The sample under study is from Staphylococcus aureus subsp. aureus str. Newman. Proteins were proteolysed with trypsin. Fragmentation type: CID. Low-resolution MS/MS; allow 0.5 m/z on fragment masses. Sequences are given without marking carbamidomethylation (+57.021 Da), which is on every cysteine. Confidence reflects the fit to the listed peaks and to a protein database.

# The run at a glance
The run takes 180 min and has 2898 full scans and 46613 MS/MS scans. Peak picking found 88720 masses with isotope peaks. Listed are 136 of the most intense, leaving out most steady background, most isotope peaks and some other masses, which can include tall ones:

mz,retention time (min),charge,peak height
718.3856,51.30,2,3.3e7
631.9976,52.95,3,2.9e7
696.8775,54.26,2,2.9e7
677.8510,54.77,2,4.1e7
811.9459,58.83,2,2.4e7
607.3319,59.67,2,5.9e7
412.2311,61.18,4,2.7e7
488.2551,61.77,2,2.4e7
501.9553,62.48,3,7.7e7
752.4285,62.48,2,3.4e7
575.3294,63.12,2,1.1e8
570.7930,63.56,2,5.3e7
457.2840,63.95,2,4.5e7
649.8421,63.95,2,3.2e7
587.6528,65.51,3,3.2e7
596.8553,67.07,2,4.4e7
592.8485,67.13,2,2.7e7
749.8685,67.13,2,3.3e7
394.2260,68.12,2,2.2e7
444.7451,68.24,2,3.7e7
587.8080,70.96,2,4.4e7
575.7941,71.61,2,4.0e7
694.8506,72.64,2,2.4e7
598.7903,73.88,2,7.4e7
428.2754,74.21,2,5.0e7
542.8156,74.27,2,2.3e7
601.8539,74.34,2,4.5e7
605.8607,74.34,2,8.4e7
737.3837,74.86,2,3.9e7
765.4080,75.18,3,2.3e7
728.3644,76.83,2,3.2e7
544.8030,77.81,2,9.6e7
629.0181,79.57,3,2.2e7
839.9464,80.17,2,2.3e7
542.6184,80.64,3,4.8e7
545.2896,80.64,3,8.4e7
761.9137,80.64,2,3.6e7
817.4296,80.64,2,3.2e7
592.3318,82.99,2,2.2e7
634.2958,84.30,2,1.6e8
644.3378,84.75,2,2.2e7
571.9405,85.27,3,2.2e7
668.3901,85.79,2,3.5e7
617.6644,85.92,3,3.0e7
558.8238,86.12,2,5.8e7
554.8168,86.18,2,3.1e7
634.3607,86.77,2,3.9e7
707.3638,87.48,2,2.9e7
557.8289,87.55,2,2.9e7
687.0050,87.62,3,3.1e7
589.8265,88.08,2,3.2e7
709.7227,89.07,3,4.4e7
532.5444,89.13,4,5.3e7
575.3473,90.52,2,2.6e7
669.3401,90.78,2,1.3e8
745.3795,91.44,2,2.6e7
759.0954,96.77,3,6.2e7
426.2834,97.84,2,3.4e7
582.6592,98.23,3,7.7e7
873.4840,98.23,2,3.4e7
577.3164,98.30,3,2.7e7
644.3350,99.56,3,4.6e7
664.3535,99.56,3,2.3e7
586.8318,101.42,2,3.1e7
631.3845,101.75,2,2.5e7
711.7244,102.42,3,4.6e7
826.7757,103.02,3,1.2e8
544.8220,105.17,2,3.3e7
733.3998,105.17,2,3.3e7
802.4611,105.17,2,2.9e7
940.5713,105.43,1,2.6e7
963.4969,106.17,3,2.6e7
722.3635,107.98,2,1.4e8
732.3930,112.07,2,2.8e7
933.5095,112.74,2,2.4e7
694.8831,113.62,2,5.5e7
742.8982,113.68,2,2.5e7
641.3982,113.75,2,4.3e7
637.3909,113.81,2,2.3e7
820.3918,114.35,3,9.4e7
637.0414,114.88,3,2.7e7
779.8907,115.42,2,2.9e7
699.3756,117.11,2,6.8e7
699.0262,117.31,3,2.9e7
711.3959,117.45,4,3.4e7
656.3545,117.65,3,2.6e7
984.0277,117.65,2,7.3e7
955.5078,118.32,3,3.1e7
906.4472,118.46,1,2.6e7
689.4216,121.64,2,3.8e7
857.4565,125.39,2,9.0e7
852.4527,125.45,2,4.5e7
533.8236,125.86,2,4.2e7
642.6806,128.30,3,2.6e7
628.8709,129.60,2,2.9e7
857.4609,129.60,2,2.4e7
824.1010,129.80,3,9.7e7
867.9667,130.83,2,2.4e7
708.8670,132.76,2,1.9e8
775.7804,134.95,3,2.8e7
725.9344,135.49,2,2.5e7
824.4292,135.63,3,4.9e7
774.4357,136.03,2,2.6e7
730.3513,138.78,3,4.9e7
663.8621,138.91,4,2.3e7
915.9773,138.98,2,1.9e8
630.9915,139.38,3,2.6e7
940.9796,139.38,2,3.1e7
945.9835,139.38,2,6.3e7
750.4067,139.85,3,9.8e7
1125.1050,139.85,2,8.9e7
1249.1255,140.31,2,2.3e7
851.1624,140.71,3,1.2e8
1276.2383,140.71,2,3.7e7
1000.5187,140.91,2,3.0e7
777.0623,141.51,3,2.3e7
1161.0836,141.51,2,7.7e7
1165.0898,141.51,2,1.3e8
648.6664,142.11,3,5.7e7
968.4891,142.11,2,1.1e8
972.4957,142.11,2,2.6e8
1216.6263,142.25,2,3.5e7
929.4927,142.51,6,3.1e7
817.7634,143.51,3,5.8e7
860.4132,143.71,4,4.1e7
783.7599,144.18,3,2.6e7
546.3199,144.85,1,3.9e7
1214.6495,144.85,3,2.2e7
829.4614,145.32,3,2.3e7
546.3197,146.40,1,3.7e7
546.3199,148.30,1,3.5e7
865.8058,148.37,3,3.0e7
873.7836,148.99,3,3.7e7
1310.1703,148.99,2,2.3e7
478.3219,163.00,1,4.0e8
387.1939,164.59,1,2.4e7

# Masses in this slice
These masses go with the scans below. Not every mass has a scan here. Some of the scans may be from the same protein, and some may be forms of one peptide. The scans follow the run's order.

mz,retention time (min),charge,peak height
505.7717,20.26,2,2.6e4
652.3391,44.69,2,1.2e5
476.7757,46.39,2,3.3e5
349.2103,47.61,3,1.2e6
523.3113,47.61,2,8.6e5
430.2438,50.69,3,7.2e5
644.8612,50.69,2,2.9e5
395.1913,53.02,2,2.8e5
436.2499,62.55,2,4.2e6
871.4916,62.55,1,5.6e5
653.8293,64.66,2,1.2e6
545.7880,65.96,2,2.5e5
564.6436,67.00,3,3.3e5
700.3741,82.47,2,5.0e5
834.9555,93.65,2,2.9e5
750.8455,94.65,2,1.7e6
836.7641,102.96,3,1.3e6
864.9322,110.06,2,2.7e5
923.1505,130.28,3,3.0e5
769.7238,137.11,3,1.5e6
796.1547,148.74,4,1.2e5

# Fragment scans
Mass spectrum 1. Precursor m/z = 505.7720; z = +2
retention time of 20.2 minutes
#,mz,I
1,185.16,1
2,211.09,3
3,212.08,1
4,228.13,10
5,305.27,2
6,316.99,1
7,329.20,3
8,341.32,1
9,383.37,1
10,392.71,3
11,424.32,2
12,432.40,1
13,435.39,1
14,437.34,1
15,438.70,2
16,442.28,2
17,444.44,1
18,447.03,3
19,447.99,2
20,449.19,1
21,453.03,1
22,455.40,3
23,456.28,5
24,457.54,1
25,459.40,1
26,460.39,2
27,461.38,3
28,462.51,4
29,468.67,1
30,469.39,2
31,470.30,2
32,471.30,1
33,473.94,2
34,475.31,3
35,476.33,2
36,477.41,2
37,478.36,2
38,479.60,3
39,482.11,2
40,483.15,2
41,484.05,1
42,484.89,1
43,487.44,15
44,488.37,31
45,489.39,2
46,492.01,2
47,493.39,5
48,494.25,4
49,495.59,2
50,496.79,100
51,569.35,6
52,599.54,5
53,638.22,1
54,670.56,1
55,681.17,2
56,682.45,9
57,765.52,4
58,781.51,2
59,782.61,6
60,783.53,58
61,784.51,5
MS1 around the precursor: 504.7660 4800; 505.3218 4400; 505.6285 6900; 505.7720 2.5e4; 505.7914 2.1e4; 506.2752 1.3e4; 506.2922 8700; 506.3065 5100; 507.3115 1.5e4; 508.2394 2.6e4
Peptide: VQTLNNEGK(+8) [near certain, 99%]
Protein: 4-hydroxybenzoyl-CoA thioesterase (NWMN_1264, A0A0H3KG99)
Assigned peaks: 496.79 = parent-H2O 2+; 783.53 = y7; 228.13 = b2; 682.45 = y6; 569.35 = y5; 784.51 = y7 isotope; 456.28 = y8 2+; 765.52 = y7-H2O; 211.09 = b2-NH3; 329.20 = b3; 455.40 = y4; 424.32 = b4-H2O; 781.51 = b7-H2O

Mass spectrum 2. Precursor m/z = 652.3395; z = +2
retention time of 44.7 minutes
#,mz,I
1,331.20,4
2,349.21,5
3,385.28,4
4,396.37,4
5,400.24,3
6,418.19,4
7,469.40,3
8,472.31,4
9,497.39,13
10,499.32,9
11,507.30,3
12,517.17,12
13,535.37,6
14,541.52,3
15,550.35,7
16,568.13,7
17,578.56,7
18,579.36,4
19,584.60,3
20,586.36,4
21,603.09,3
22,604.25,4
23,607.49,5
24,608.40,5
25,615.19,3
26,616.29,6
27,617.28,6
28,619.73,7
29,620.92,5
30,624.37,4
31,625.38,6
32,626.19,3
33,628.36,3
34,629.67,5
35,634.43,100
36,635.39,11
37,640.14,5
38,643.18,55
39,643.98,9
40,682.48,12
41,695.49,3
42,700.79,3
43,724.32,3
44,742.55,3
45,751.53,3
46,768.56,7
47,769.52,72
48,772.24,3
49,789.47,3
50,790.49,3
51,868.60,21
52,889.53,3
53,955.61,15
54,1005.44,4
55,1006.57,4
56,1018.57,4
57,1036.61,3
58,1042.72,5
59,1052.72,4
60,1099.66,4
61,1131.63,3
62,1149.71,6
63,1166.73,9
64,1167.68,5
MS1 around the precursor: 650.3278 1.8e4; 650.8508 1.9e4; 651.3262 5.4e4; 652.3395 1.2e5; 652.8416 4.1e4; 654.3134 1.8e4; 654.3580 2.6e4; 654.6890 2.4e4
Peptide: FGGSSVSNATQIK(+8) [near certain, 99%]
Protein: Aspartokinase (thrA, A0A0H3KCK0)
Assigned peaks: 769.52 = y7; 643.18 = parent-H2O 2+; 868.60 = y8; 955.61 = y9; 497.39 = y4; 682.48 = y6; 535.37 = b6; 1149.71 = b12; 1042.72 = y10; 349.21 = b4; 1099.66 = y11; 418.19 = b5-H2O; 396.37 = y3; 1018.57 = b11-H2O; 331.20 = b4-H2O; 789.47 = b9-H2O; 507.30 = a6; 751.53 = y7-H2O; 1131.63 = b12-H2O; 1036.61 = b11

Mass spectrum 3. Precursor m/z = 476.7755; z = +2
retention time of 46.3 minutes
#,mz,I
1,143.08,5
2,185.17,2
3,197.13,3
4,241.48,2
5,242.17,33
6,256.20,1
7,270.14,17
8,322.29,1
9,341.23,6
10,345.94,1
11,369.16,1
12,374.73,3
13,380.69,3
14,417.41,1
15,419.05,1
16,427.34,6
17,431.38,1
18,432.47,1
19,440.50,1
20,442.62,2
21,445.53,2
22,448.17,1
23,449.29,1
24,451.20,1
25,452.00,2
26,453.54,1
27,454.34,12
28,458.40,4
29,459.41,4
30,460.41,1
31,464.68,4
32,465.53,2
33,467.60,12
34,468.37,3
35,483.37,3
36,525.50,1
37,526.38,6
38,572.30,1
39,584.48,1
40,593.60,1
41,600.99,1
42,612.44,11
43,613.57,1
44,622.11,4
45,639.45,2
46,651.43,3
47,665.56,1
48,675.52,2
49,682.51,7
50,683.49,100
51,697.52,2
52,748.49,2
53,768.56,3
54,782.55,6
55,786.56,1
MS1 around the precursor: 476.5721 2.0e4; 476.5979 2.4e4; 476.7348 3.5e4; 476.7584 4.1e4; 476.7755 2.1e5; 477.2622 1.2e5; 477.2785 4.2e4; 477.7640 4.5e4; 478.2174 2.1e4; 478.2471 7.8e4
Peptide: no peptide assigned

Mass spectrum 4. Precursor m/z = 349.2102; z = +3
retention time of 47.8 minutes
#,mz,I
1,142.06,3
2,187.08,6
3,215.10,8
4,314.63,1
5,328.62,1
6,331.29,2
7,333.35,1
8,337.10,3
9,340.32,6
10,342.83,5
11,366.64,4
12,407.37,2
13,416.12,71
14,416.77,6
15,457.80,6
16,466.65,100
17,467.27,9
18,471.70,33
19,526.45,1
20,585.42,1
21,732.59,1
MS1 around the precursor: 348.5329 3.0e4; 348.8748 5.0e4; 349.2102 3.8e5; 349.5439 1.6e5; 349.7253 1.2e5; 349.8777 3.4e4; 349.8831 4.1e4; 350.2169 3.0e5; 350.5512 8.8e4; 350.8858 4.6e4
Peptide: ITVFTYK(+8)R(+10) [near certain, 99%]
Protein: Large ribosomal subunit protein bL21 (rplU, A6QHI9)
Assigned peaks: 466.65 = y7 2+; 416.12 = y6 2+; 215.10 = b2; 457.80 = y7-H2O 2+; 366.64 = y5 2+; 407.37 = y6-H2O 2+; 732.59 = y5; 585.42 = y4

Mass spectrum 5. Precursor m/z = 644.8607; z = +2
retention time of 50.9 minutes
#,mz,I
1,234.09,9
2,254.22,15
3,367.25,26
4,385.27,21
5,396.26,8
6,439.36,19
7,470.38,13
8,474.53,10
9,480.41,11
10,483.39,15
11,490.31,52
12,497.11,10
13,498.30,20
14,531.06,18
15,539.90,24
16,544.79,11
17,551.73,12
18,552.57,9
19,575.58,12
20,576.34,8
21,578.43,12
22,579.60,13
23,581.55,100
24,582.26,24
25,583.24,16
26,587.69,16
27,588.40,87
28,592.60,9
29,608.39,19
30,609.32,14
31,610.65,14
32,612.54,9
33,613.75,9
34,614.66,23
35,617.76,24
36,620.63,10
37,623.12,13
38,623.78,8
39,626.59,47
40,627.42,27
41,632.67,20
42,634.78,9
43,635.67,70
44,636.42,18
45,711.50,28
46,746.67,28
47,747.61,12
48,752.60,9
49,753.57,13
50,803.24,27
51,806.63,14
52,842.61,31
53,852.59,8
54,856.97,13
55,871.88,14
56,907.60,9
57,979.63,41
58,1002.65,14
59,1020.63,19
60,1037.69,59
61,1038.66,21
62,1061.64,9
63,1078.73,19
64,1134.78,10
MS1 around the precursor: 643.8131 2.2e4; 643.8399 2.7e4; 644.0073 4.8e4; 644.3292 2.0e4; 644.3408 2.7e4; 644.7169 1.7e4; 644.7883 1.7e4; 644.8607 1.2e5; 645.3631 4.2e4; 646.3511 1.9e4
Peptide: IPVHMVETINK(+8) [near certain, 99%]
Protein: RNA polymerase sigma factor SigA (sigA, P0A0I8)
Assigned peaks: 588.40 = y10 2+; 635.67 = parent-H2O 2+; 490.31 = y8 2+; 979.63 = y8; 842.61 = y7; 711.50 = y6; 539.90 = y9 2+; 1020.63 = b9; 1078.73 = y9; 483.39 = y4; 1002.65 = b9-H2O; 806.63 = b7; 578.43 = b5; 1134.78 = b10; 612.54 = y5; 907.60 = b8; 1061.64 = y9-NH3

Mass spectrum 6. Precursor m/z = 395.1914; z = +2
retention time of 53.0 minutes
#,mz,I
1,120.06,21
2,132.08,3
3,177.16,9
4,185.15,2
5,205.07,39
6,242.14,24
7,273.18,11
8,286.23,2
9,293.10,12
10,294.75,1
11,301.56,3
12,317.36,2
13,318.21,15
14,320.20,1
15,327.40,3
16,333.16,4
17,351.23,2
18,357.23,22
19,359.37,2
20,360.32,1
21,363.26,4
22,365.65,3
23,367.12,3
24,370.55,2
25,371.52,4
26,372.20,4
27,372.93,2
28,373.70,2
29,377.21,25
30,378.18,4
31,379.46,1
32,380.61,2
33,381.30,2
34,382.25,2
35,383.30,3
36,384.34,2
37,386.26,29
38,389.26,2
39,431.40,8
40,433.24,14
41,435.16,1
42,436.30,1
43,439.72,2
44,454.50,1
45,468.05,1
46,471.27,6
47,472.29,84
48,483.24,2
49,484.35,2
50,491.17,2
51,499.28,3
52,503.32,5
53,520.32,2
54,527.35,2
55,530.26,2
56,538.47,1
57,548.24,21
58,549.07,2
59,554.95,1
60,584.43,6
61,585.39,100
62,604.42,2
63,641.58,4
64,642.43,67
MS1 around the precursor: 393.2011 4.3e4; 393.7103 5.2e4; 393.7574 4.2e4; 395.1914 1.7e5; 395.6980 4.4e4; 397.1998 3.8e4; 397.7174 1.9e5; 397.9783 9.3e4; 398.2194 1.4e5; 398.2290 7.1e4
Peptide: FGLDDGR(+10) [near certain, 99%]
Protein: RNA polymerase sigma factor SigA (sigA, P0A0I8)
Assigned peaks: 585.39 = y5; 472.29 = y4; 642.43 = y6; 205.07 = b2; 386.26 = parent-H2O 2+; 242.14 = y2; 357.23 = y3; 548.24 = b5; 318.21 = b3; 433.24 = b4; 293.10 = y5 2+; 177.16 = a2; 185.15 = y1; 549.07 = b5 isotope

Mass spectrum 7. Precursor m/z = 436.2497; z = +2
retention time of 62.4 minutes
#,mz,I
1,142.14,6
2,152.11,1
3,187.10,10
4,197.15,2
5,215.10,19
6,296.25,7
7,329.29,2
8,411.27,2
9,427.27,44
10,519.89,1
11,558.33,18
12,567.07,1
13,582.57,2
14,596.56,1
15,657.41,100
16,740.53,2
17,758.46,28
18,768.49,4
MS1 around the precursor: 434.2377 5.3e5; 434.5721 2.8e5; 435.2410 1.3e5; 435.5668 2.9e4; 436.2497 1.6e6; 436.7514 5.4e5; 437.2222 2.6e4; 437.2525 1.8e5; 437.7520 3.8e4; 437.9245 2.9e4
Against scan 4, the neutral mass is about 174.12 Da lighter. Recurring here: that scan's b2. Shifted by that mass: that scan's y4 to 411.27 (y3 here), y5 to 558.33 (y4 here).
Peptide: ITVFTYK [near certain, 99%]
Protein: Large ribosomal subunit protein bL21 (rplU, A6QHI9)
Assigned peaks: 657.41 = y5; 427.27 = parent-H2O 2+; 758.46 = y6; 215.10 = b2; 558.33 = y4; 187.10 = a2; 296.25 = b3-H2O; 411.27 = y3; 197.15 = b2-H2O; 740.53 = y6-H2O

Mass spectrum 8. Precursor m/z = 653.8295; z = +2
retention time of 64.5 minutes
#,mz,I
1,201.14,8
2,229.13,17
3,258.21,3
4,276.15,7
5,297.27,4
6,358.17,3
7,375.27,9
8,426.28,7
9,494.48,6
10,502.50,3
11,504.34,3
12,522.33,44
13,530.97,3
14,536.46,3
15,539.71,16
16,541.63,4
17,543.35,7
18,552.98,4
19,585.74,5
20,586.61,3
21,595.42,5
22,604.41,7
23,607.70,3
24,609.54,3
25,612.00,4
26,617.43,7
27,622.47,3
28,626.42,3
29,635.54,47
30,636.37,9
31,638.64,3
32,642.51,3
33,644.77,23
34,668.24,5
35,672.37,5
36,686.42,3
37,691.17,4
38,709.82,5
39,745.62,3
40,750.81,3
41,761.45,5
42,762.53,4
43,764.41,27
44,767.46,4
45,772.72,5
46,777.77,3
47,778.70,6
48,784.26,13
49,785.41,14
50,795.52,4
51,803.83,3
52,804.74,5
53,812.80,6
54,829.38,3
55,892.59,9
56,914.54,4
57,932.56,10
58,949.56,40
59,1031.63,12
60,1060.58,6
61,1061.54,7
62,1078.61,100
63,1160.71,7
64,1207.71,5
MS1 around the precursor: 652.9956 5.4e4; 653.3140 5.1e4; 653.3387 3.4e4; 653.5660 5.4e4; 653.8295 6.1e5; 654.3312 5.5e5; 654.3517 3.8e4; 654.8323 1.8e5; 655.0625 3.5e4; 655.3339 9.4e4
Peptide: VEEGQEIFVEK [near certain, 99%]
Protein: Large ribosomal subunit protein bL21 (rplU, A6QHI9)
Assigned peaks: 1078.61 = y9; 635.54 = y5; 522.33 = y4; 949.56 = y8; 764.41 = y6; 644.77 = parent-H2O 2+; 229.13 = b2; 539.71 = y9 2+; 785.41 = b7; 1031.63 = b9; 932.56 = b8 or y8-NH3; 375.27 = y3; 892.59 = y7; 636.37 = y5 isotope; 201.14 = a2; 543.35 = b5; 1160.71 = b10; 617.43 = y5-H2O; 604.41 = y10 2+; 276.15 = y2; 1061.54 = y9-NH3; 1060.58 = y9-H2O; 1207.71 = y10; 672.37 = b6; 914.54 = b8-H2O; 767.46 = b7-H2O; 504.34 = y4-H2O; 258.21 = y2-H2O

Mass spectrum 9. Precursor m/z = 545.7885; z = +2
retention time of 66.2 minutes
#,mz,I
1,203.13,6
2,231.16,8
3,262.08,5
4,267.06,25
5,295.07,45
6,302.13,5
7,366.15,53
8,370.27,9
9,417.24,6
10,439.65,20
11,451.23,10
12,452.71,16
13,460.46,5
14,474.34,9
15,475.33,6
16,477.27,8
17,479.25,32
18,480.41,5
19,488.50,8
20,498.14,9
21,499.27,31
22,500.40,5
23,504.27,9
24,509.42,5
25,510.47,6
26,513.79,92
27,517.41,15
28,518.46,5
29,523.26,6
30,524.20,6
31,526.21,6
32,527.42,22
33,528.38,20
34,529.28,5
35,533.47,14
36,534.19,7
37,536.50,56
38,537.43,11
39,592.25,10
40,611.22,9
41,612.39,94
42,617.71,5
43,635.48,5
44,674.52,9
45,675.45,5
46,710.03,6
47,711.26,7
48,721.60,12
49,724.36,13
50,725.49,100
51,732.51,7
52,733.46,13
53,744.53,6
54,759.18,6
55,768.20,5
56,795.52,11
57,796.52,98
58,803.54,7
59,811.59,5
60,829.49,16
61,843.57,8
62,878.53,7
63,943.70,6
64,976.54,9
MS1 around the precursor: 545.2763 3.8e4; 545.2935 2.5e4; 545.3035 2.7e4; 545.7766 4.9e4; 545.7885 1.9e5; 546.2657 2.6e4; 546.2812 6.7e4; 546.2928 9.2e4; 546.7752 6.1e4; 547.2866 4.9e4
Peptide: M(ox)FAIIETGGK(+8) [near certain, 99%]
Protein: Large ribosomal subunit protein bL21 (rplU, A6QHI9)
Assigned peaks: 725.49 = y7; 796.52 = y8; 612.39 = y6; 536.50 = parent-H2O 2+; 366.15 = b3; 295.07 = b2; 479.25 = b4; 499.27 = y5; 267.06 = a2; 592.25 = b5; 451.23 = a4; 370.27 = y4; 943.70 = y9; 480.41 = b4 isotope; 500.40 = y5 isotope

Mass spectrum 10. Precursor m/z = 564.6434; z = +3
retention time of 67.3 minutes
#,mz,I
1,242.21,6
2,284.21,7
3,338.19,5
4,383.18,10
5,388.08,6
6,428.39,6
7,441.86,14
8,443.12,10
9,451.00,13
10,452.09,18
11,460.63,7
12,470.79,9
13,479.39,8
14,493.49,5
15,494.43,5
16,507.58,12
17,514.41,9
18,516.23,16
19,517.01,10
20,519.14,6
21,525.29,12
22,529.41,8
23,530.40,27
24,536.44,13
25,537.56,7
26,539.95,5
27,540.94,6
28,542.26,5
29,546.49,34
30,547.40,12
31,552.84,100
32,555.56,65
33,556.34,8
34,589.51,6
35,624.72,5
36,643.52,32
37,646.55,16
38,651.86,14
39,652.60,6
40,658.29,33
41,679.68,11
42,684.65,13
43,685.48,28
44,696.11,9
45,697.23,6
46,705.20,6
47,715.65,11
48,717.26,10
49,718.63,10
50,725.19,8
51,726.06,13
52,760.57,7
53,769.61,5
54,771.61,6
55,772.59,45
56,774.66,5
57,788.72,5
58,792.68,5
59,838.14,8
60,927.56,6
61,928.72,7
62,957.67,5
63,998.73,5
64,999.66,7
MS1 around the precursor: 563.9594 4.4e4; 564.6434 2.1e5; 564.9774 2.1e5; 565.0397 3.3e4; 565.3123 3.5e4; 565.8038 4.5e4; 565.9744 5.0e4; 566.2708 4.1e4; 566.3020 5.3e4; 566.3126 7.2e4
Peptide: QIK(+8)VEEGQEIFVEK(+8) [near certain, 99%]
Protein: Large ribosomal subunit protein bL21 (rplU, A6QHI9)
Assigned peaks: 772.59 = y6; 658.29 = y11 2+; 643.52 = y5; 530.40 = y4; 452.09 = b8-H2O 2+; 646.55 = b11-H2O 2+; 441.86 = y7-H2O 2+; 726.06 = y12 2+; 451.00 = y7 2+; 525.29 = b9 2+; 383.18 = y3; 696.11 = b12-H2O 2+; 479.39 = y8 2+; 284.21 = y2; 589.51 = b5-NH3; 242.21 = b2; 705.20 = b12 2+; 769.61 = b13 2+; 792.68 = b7; 957.67 = y8

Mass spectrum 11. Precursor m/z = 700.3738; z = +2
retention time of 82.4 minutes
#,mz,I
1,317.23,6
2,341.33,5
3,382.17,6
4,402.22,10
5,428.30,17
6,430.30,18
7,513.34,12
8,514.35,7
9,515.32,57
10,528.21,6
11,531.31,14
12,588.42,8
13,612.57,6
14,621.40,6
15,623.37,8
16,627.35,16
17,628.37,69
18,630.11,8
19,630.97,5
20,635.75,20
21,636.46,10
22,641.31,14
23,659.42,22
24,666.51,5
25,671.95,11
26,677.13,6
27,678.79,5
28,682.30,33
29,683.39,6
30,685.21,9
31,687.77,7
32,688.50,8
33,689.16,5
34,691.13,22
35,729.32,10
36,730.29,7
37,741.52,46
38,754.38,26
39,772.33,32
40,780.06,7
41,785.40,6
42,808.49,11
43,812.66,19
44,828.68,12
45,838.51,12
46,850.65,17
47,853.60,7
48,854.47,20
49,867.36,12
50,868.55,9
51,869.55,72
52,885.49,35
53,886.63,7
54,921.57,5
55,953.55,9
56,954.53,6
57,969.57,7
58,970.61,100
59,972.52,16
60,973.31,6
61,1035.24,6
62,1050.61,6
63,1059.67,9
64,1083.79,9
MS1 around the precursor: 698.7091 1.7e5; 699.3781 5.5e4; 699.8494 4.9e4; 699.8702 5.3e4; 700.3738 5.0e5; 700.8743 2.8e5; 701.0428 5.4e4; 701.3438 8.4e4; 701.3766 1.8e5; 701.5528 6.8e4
Peptide: GGSDITGAIISSGVR(+10) [near certain, 99%]
Protein: Aspartokinase (thrA, A0A0H3KCK0)
Assigned peaks: 970.61 = y10; 869.55 = y9; 628.37 = y6; 515.32 = y5; 741.52 = y7; 885.49 = b10; 772.33 = b9; 754.38 = b9-H2O; 659.42 = b8; 812.66 = y8; 430.30 = b5; 428.30 = y4; 972.52 = b11; 641.31 = b8-H2O; 531.31 = b6; 513.34 = b6-H2O; 671.95 = y14 2+; 402.22 = a5; 1083.79 = y11; 1059.67 = b12; 953.55 = y10-NH3; 588.42 = b7; 886.63 = b10 isotope; 317.23 = b4; 341.33 = y3

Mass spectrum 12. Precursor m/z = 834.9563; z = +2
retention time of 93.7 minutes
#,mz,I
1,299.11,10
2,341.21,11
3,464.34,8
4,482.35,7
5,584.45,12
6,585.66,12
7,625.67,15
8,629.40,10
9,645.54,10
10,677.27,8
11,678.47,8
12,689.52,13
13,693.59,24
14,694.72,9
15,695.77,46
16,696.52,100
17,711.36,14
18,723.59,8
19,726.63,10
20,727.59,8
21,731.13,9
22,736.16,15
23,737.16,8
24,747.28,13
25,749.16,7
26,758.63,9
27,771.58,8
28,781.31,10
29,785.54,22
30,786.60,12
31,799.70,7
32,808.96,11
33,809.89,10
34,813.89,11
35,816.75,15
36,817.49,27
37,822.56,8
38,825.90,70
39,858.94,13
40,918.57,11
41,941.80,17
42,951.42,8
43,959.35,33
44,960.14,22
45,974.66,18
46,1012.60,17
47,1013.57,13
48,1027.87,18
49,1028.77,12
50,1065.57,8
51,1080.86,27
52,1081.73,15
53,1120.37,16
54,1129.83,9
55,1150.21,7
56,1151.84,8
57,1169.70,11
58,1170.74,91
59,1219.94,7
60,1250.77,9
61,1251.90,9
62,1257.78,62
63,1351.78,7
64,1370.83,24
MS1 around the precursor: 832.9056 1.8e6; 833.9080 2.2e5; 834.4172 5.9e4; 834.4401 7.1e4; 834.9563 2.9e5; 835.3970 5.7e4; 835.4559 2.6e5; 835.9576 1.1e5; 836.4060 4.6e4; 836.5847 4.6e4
Peptide: QGIISPVTDLNVNYK(+8) [near certain, 99%]
Protein: 4-hydroxybenzoyl-CoA thioesterase (NWMN_1264, A0A0H3KG99)
Assigned peaks: 1170.74 = y10; 825.90 = parent-H2O 2+; 1257.78 = y11; 1370.83 = y12; 974.66 = y8; 629.40 = y11 2+; 645.54 = y5; 758.63 = y6; 1219.94 = b12-H2O; 1351.78 = b13; 482.35 = b5-NH3

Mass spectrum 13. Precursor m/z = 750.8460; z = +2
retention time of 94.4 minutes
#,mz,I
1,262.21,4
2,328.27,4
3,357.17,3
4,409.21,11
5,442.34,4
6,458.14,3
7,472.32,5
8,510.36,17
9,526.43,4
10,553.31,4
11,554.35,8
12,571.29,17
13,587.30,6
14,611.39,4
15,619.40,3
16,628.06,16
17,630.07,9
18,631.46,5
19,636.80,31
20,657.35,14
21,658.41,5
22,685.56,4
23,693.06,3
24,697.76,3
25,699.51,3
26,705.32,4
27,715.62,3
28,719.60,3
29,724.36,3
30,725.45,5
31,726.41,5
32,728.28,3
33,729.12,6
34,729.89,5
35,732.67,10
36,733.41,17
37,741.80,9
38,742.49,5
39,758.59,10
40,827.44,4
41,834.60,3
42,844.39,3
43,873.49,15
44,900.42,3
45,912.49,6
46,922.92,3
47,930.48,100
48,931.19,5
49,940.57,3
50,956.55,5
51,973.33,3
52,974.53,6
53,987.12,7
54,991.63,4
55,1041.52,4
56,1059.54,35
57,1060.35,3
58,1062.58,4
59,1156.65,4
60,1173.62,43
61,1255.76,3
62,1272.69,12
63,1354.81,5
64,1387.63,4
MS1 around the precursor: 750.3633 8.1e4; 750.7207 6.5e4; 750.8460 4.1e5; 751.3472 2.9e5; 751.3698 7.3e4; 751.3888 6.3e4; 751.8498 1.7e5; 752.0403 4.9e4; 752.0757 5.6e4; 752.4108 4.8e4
Peptide: LDVNEGDTFTFDK [near certain, 99%]
Protein: Large ribosomal subunit protein bL21 (rplU, A6QHI9)
Assigned peaks: 930.48 = y8; 1173.62 = y10; 1059.54 = y9; 636.80 = y11 2+; 571.29 = b5; 510.36 = y4; 628.06 = y11-H2O 2+; 873.49 = y7; 657.35 = y5; 1272.69 = y11; 409.21 = y3; 758.59 = y6; 741.80 = parent-H2O 2+; 554.35 = b5-NH3; 912.49 = y8-H2O; 974.53 = b9-NH3; 587.30 = y10 2+; 726.41 = b7-NH3; 658.41 = y5 isotope; 725.45 = b7-H2O; 1041.52 = y9-H2O; 991.63 = b9; 442.34 = b4; 827.44 = b8-NH3; 553.31 = b5-H2O; 1387.63 = y12; 611.39 = b6-NH3; 262.21 = y2; 328.27 = b3; 1156.65 = y10-NH3; 844.39 = b8; 1060.35 = y9 isotope

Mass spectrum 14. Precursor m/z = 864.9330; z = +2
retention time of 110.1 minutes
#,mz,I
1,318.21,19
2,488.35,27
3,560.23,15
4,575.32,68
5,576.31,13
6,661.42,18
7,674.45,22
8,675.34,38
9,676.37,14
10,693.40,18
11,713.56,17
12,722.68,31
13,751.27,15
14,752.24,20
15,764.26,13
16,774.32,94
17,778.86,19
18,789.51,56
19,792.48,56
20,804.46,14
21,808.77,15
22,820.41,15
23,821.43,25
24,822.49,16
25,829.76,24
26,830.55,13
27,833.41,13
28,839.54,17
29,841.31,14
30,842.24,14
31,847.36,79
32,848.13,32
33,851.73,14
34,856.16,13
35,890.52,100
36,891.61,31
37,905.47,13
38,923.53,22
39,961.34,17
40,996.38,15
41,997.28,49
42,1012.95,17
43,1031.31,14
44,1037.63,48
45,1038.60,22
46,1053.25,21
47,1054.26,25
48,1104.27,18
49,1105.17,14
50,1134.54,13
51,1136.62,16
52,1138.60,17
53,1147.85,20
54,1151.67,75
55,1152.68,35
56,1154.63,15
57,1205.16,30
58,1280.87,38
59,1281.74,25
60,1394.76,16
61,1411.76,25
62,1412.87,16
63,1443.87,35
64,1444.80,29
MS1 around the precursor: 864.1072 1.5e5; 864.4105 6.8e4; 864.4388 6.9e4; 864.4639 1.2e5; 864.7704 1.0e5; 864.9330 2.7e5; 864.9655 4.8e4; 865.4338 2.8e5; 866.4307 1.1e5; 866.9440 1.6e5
Peptide: ATIYENFTDVSGIYK(+8) [near certain, 99%]
Protein: Aspartokinase (thrA, A0A0H3KCK0)
Assigned peaks: 890.52 = y8; 1151.67 = y10; 575.32 = y5; 789.51 = y7; 1037.63 = y9; 675.34 = b6-NH3; 1280.87 = y11; 1152.68 = y10 isotope; 1443.87 = y12; 891.61 = y8 isotope; 722.68 = y12 2+; 1444.80 = y12 isotope; 488.35 = y4; 1281.74 = y11 isotope; 821.43 = b7-H2O; 1411.76 = b13; 829.76 = y14 2+; 674.45 = y6; 1038.60 = y9 isotope; 923.53 = b8-NH3; 318.21 = y2; 839.54 = b7; 1412.87 = b13 isotope; 1394.76 = b13-NH3; 1136.62 = b10-H2O; 1154.63 = b10; 676.37 = b6-NH3 isotope; 576.31 = y5 isotope; 856.16 = parent-H2O 2+

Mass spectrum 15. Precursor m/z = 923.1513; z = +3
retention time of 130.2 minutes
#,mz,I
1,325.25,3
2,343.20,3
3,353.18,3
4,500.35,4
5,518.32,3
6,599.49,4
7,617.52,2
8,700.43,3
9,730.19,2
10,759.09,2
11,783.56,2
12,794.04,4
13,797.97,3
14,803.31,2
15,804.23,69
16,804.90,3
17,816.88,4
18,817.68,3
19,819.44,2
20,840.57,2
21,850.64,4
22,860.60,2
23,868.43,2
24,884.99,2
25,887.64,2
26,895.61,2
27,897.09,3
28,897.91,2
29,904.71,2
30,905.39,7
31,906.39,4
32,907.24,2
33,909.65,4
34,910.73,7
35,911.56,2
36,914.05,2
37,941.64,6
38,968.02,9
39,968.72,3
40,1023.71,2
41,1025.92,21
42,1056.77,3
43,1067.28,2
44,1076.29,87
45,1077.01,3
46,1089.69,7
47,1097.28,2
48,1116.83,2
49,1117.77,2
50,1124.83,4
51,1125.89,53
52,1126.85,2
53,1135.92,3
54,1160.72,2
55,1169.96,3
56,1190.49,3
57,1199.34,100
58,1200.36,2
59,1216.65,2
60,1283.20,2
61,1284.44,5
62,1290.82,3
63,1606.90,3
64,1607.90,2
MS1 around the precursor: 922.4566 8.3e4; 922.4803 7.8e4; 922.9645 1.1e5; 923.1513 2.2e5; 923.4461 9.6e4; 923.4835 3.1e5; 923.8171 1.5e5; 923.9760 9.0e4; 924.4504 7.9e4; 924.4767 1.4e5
Peptide: EAGIFVTDVPQEAQILDSAYSEIK(+8)K(+8) [very likely, 90%]
Protein: Aspartokinase (thrA, A0A0H3KCK0)
Assigned peaks: 1199.34 = y21 2+; 1076.29 = y19 2+; 1125.89 = y20 2+; 1025.92 = y18 2+; 968.02 = y17 2+; 941.64 = y8; 1284.44 = y23 2+; 500.35 = b5-H2O; 700.43 = b7-H2O; 518.32 = b5; 353.18 = b4-H2O; 343.20 = a4; 914.05 = b17 2+; 617.52 = b6

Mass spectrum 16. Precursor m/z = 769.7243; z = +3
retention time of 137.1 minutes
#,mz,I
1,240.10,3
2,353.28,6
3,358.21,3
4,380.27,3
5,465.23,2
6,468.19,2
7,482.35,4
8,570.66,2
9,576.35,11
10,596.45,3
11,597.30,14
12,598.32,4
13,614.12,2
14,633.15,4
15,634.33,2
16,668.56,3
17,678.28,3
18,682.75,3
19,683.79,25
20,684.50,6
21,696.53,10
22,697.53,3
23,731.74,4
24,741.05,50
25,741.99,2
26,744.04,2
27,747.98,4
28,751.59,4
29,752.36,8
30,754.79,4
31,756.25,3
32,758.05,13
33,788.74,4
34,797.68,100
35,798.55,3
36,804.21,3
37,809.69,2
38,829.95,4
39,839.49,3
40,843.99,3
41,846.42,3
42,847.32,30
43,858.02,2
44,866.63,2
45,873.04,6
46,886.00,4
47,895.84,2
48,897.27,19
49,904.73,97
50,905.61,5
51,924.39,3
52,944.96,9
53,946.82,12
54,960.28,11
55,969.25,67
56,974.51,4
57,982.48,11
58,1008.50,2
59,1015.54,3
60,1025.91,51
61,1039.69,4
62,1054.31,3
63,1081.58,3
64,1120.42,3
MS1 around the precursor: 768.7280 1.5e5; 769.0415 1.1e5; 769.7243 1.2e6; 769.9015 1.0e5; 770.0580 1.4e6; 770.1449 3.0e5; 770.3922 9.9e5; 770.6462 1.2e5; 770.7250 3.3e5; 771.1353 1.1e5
Peptide: EQLEDVLDTLTDR(+10)EENVLR(+10) [near certain, 99%]
Protein: RNA polymerase sigma factor SigA (sigA, P0A0I8)
Assigned peaks: 797.68 = y13 2+; 904.73 = y15 2+; 969.25 = y16 2+; 1025.91 = y17 2+; 741.05 = y12 2+; 847.32 = y14 2+; 683.79 = y11 2+; 597.30 = b5-H2O; 946.82 = b16-H2O 2+; 960.28 = y16-H2O 2+; 576.35 = y9 2+; 353.28 = b3-H2O; 240.10 = b2-H2O; 380.27 = y3-NH3; 924.39 = b8-H2O

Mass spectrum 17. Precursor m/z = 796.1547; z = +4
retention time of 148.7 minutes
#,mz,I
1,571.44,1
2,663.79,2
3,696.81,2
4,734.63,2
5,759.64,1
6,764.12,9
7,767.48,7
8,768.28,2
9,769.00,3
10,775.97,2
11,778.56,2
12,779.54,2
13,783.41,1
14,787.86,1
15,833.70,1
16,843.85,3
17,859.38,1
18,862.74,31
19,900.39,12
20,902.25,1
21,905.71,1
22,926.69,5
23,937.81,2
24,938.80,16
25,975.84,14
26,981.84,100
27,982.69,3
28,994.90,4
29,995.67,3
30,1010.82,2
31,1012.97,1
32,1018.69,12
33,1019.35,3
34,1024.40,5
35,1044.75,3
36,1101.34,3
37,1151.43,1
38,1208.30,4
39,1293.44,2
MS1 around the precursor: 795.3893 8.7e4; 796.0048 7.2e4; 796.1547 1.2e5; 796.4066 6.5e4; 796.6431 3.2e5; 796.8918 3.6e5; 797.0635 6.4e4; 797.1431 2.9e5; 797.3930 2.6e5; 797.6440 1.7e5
Peptide: no confident match

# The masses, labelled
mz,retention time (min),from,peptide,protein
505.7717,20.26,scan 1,VQTLNNEGK(+8),4-hydroxybenzoyl-CoA thioesterase (A0A0H3KG99)
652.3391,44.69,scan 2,FGGSSVSNATQIK(+8),thrA
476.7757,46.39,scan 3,unassigned,-
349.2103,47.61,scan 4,ITVFTYK(+8)R(+10),rplU
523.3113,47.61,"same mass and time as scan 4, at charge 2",ITVFTYK(+8)R(+10),rplU
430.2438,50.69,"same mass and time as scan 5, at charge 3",IPVHMVETINK(+8),sigA
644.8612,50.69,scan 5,IPVHMVETINK(+8),sigA
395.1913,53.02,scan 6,FGLDDGR(+10),sigA
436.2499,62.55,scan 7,ITVFTYK,rplU
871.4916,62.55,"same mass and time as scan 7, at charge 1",ITVFTYK,rplU
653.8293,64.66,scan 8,VEEGQEIFVEK,rplU
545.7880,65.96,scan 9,M(ox)FAIIETGGK(+8),rplU
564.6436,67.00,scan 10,QIK(+8)VEEGQEIFVEK(+8),rplU
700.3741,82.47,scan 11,GGSDITGAIISSGVR(+10),thrA
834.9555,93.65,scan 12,QGIISPVTDLNVNYK(+8),4-hydroxybenzoyl-CoA thioesterase (A0A0H3KG99)
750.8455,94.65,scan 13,LDVNEGDTFTFDK,rplU
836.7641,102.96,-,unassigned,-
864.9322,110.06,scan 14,ATIYENFTDVSGIYK(+8),thrA
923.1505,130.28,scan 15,EAGIFVTDVPQEAQILDSAYSEIK(+8)K(+8),thrA
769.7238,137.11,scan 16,EQLEDVLDTLTDR(+10)EENVLR(+10),sigA
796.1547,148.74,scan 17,unassigned,-

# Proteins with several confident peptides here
- Scans 1 and 12: 2 peptides of 4-hydroxybenzoyl-CoA thioesterase (NWMN_1264, A0A0H3KG99). These scans cover residues 51-65 and 136-144 of its 155 residues.
- Scans 2, 11, 14 and 15: 4 peptides of Aspartokinase (thrA, A0A0H3KCK0). These scans cover residues 10-22, 149-173 and 201-230 of its 464 residues.
- Scans 4, 7, 8, 9, 10 and 13: 6 peptides of Large ribosomal subunit protein bL21 (rplU, A6QHI9). These scans cover residues 1-37 and 71-78 of its 102 residues.
- Scans 5, 6 and 16: 3 peptides of RNA polymerase sigma factor SigA (sigA, P0A0I8). These scans cover residues 208-218, 298-316 and 319-325 of its 368 residues.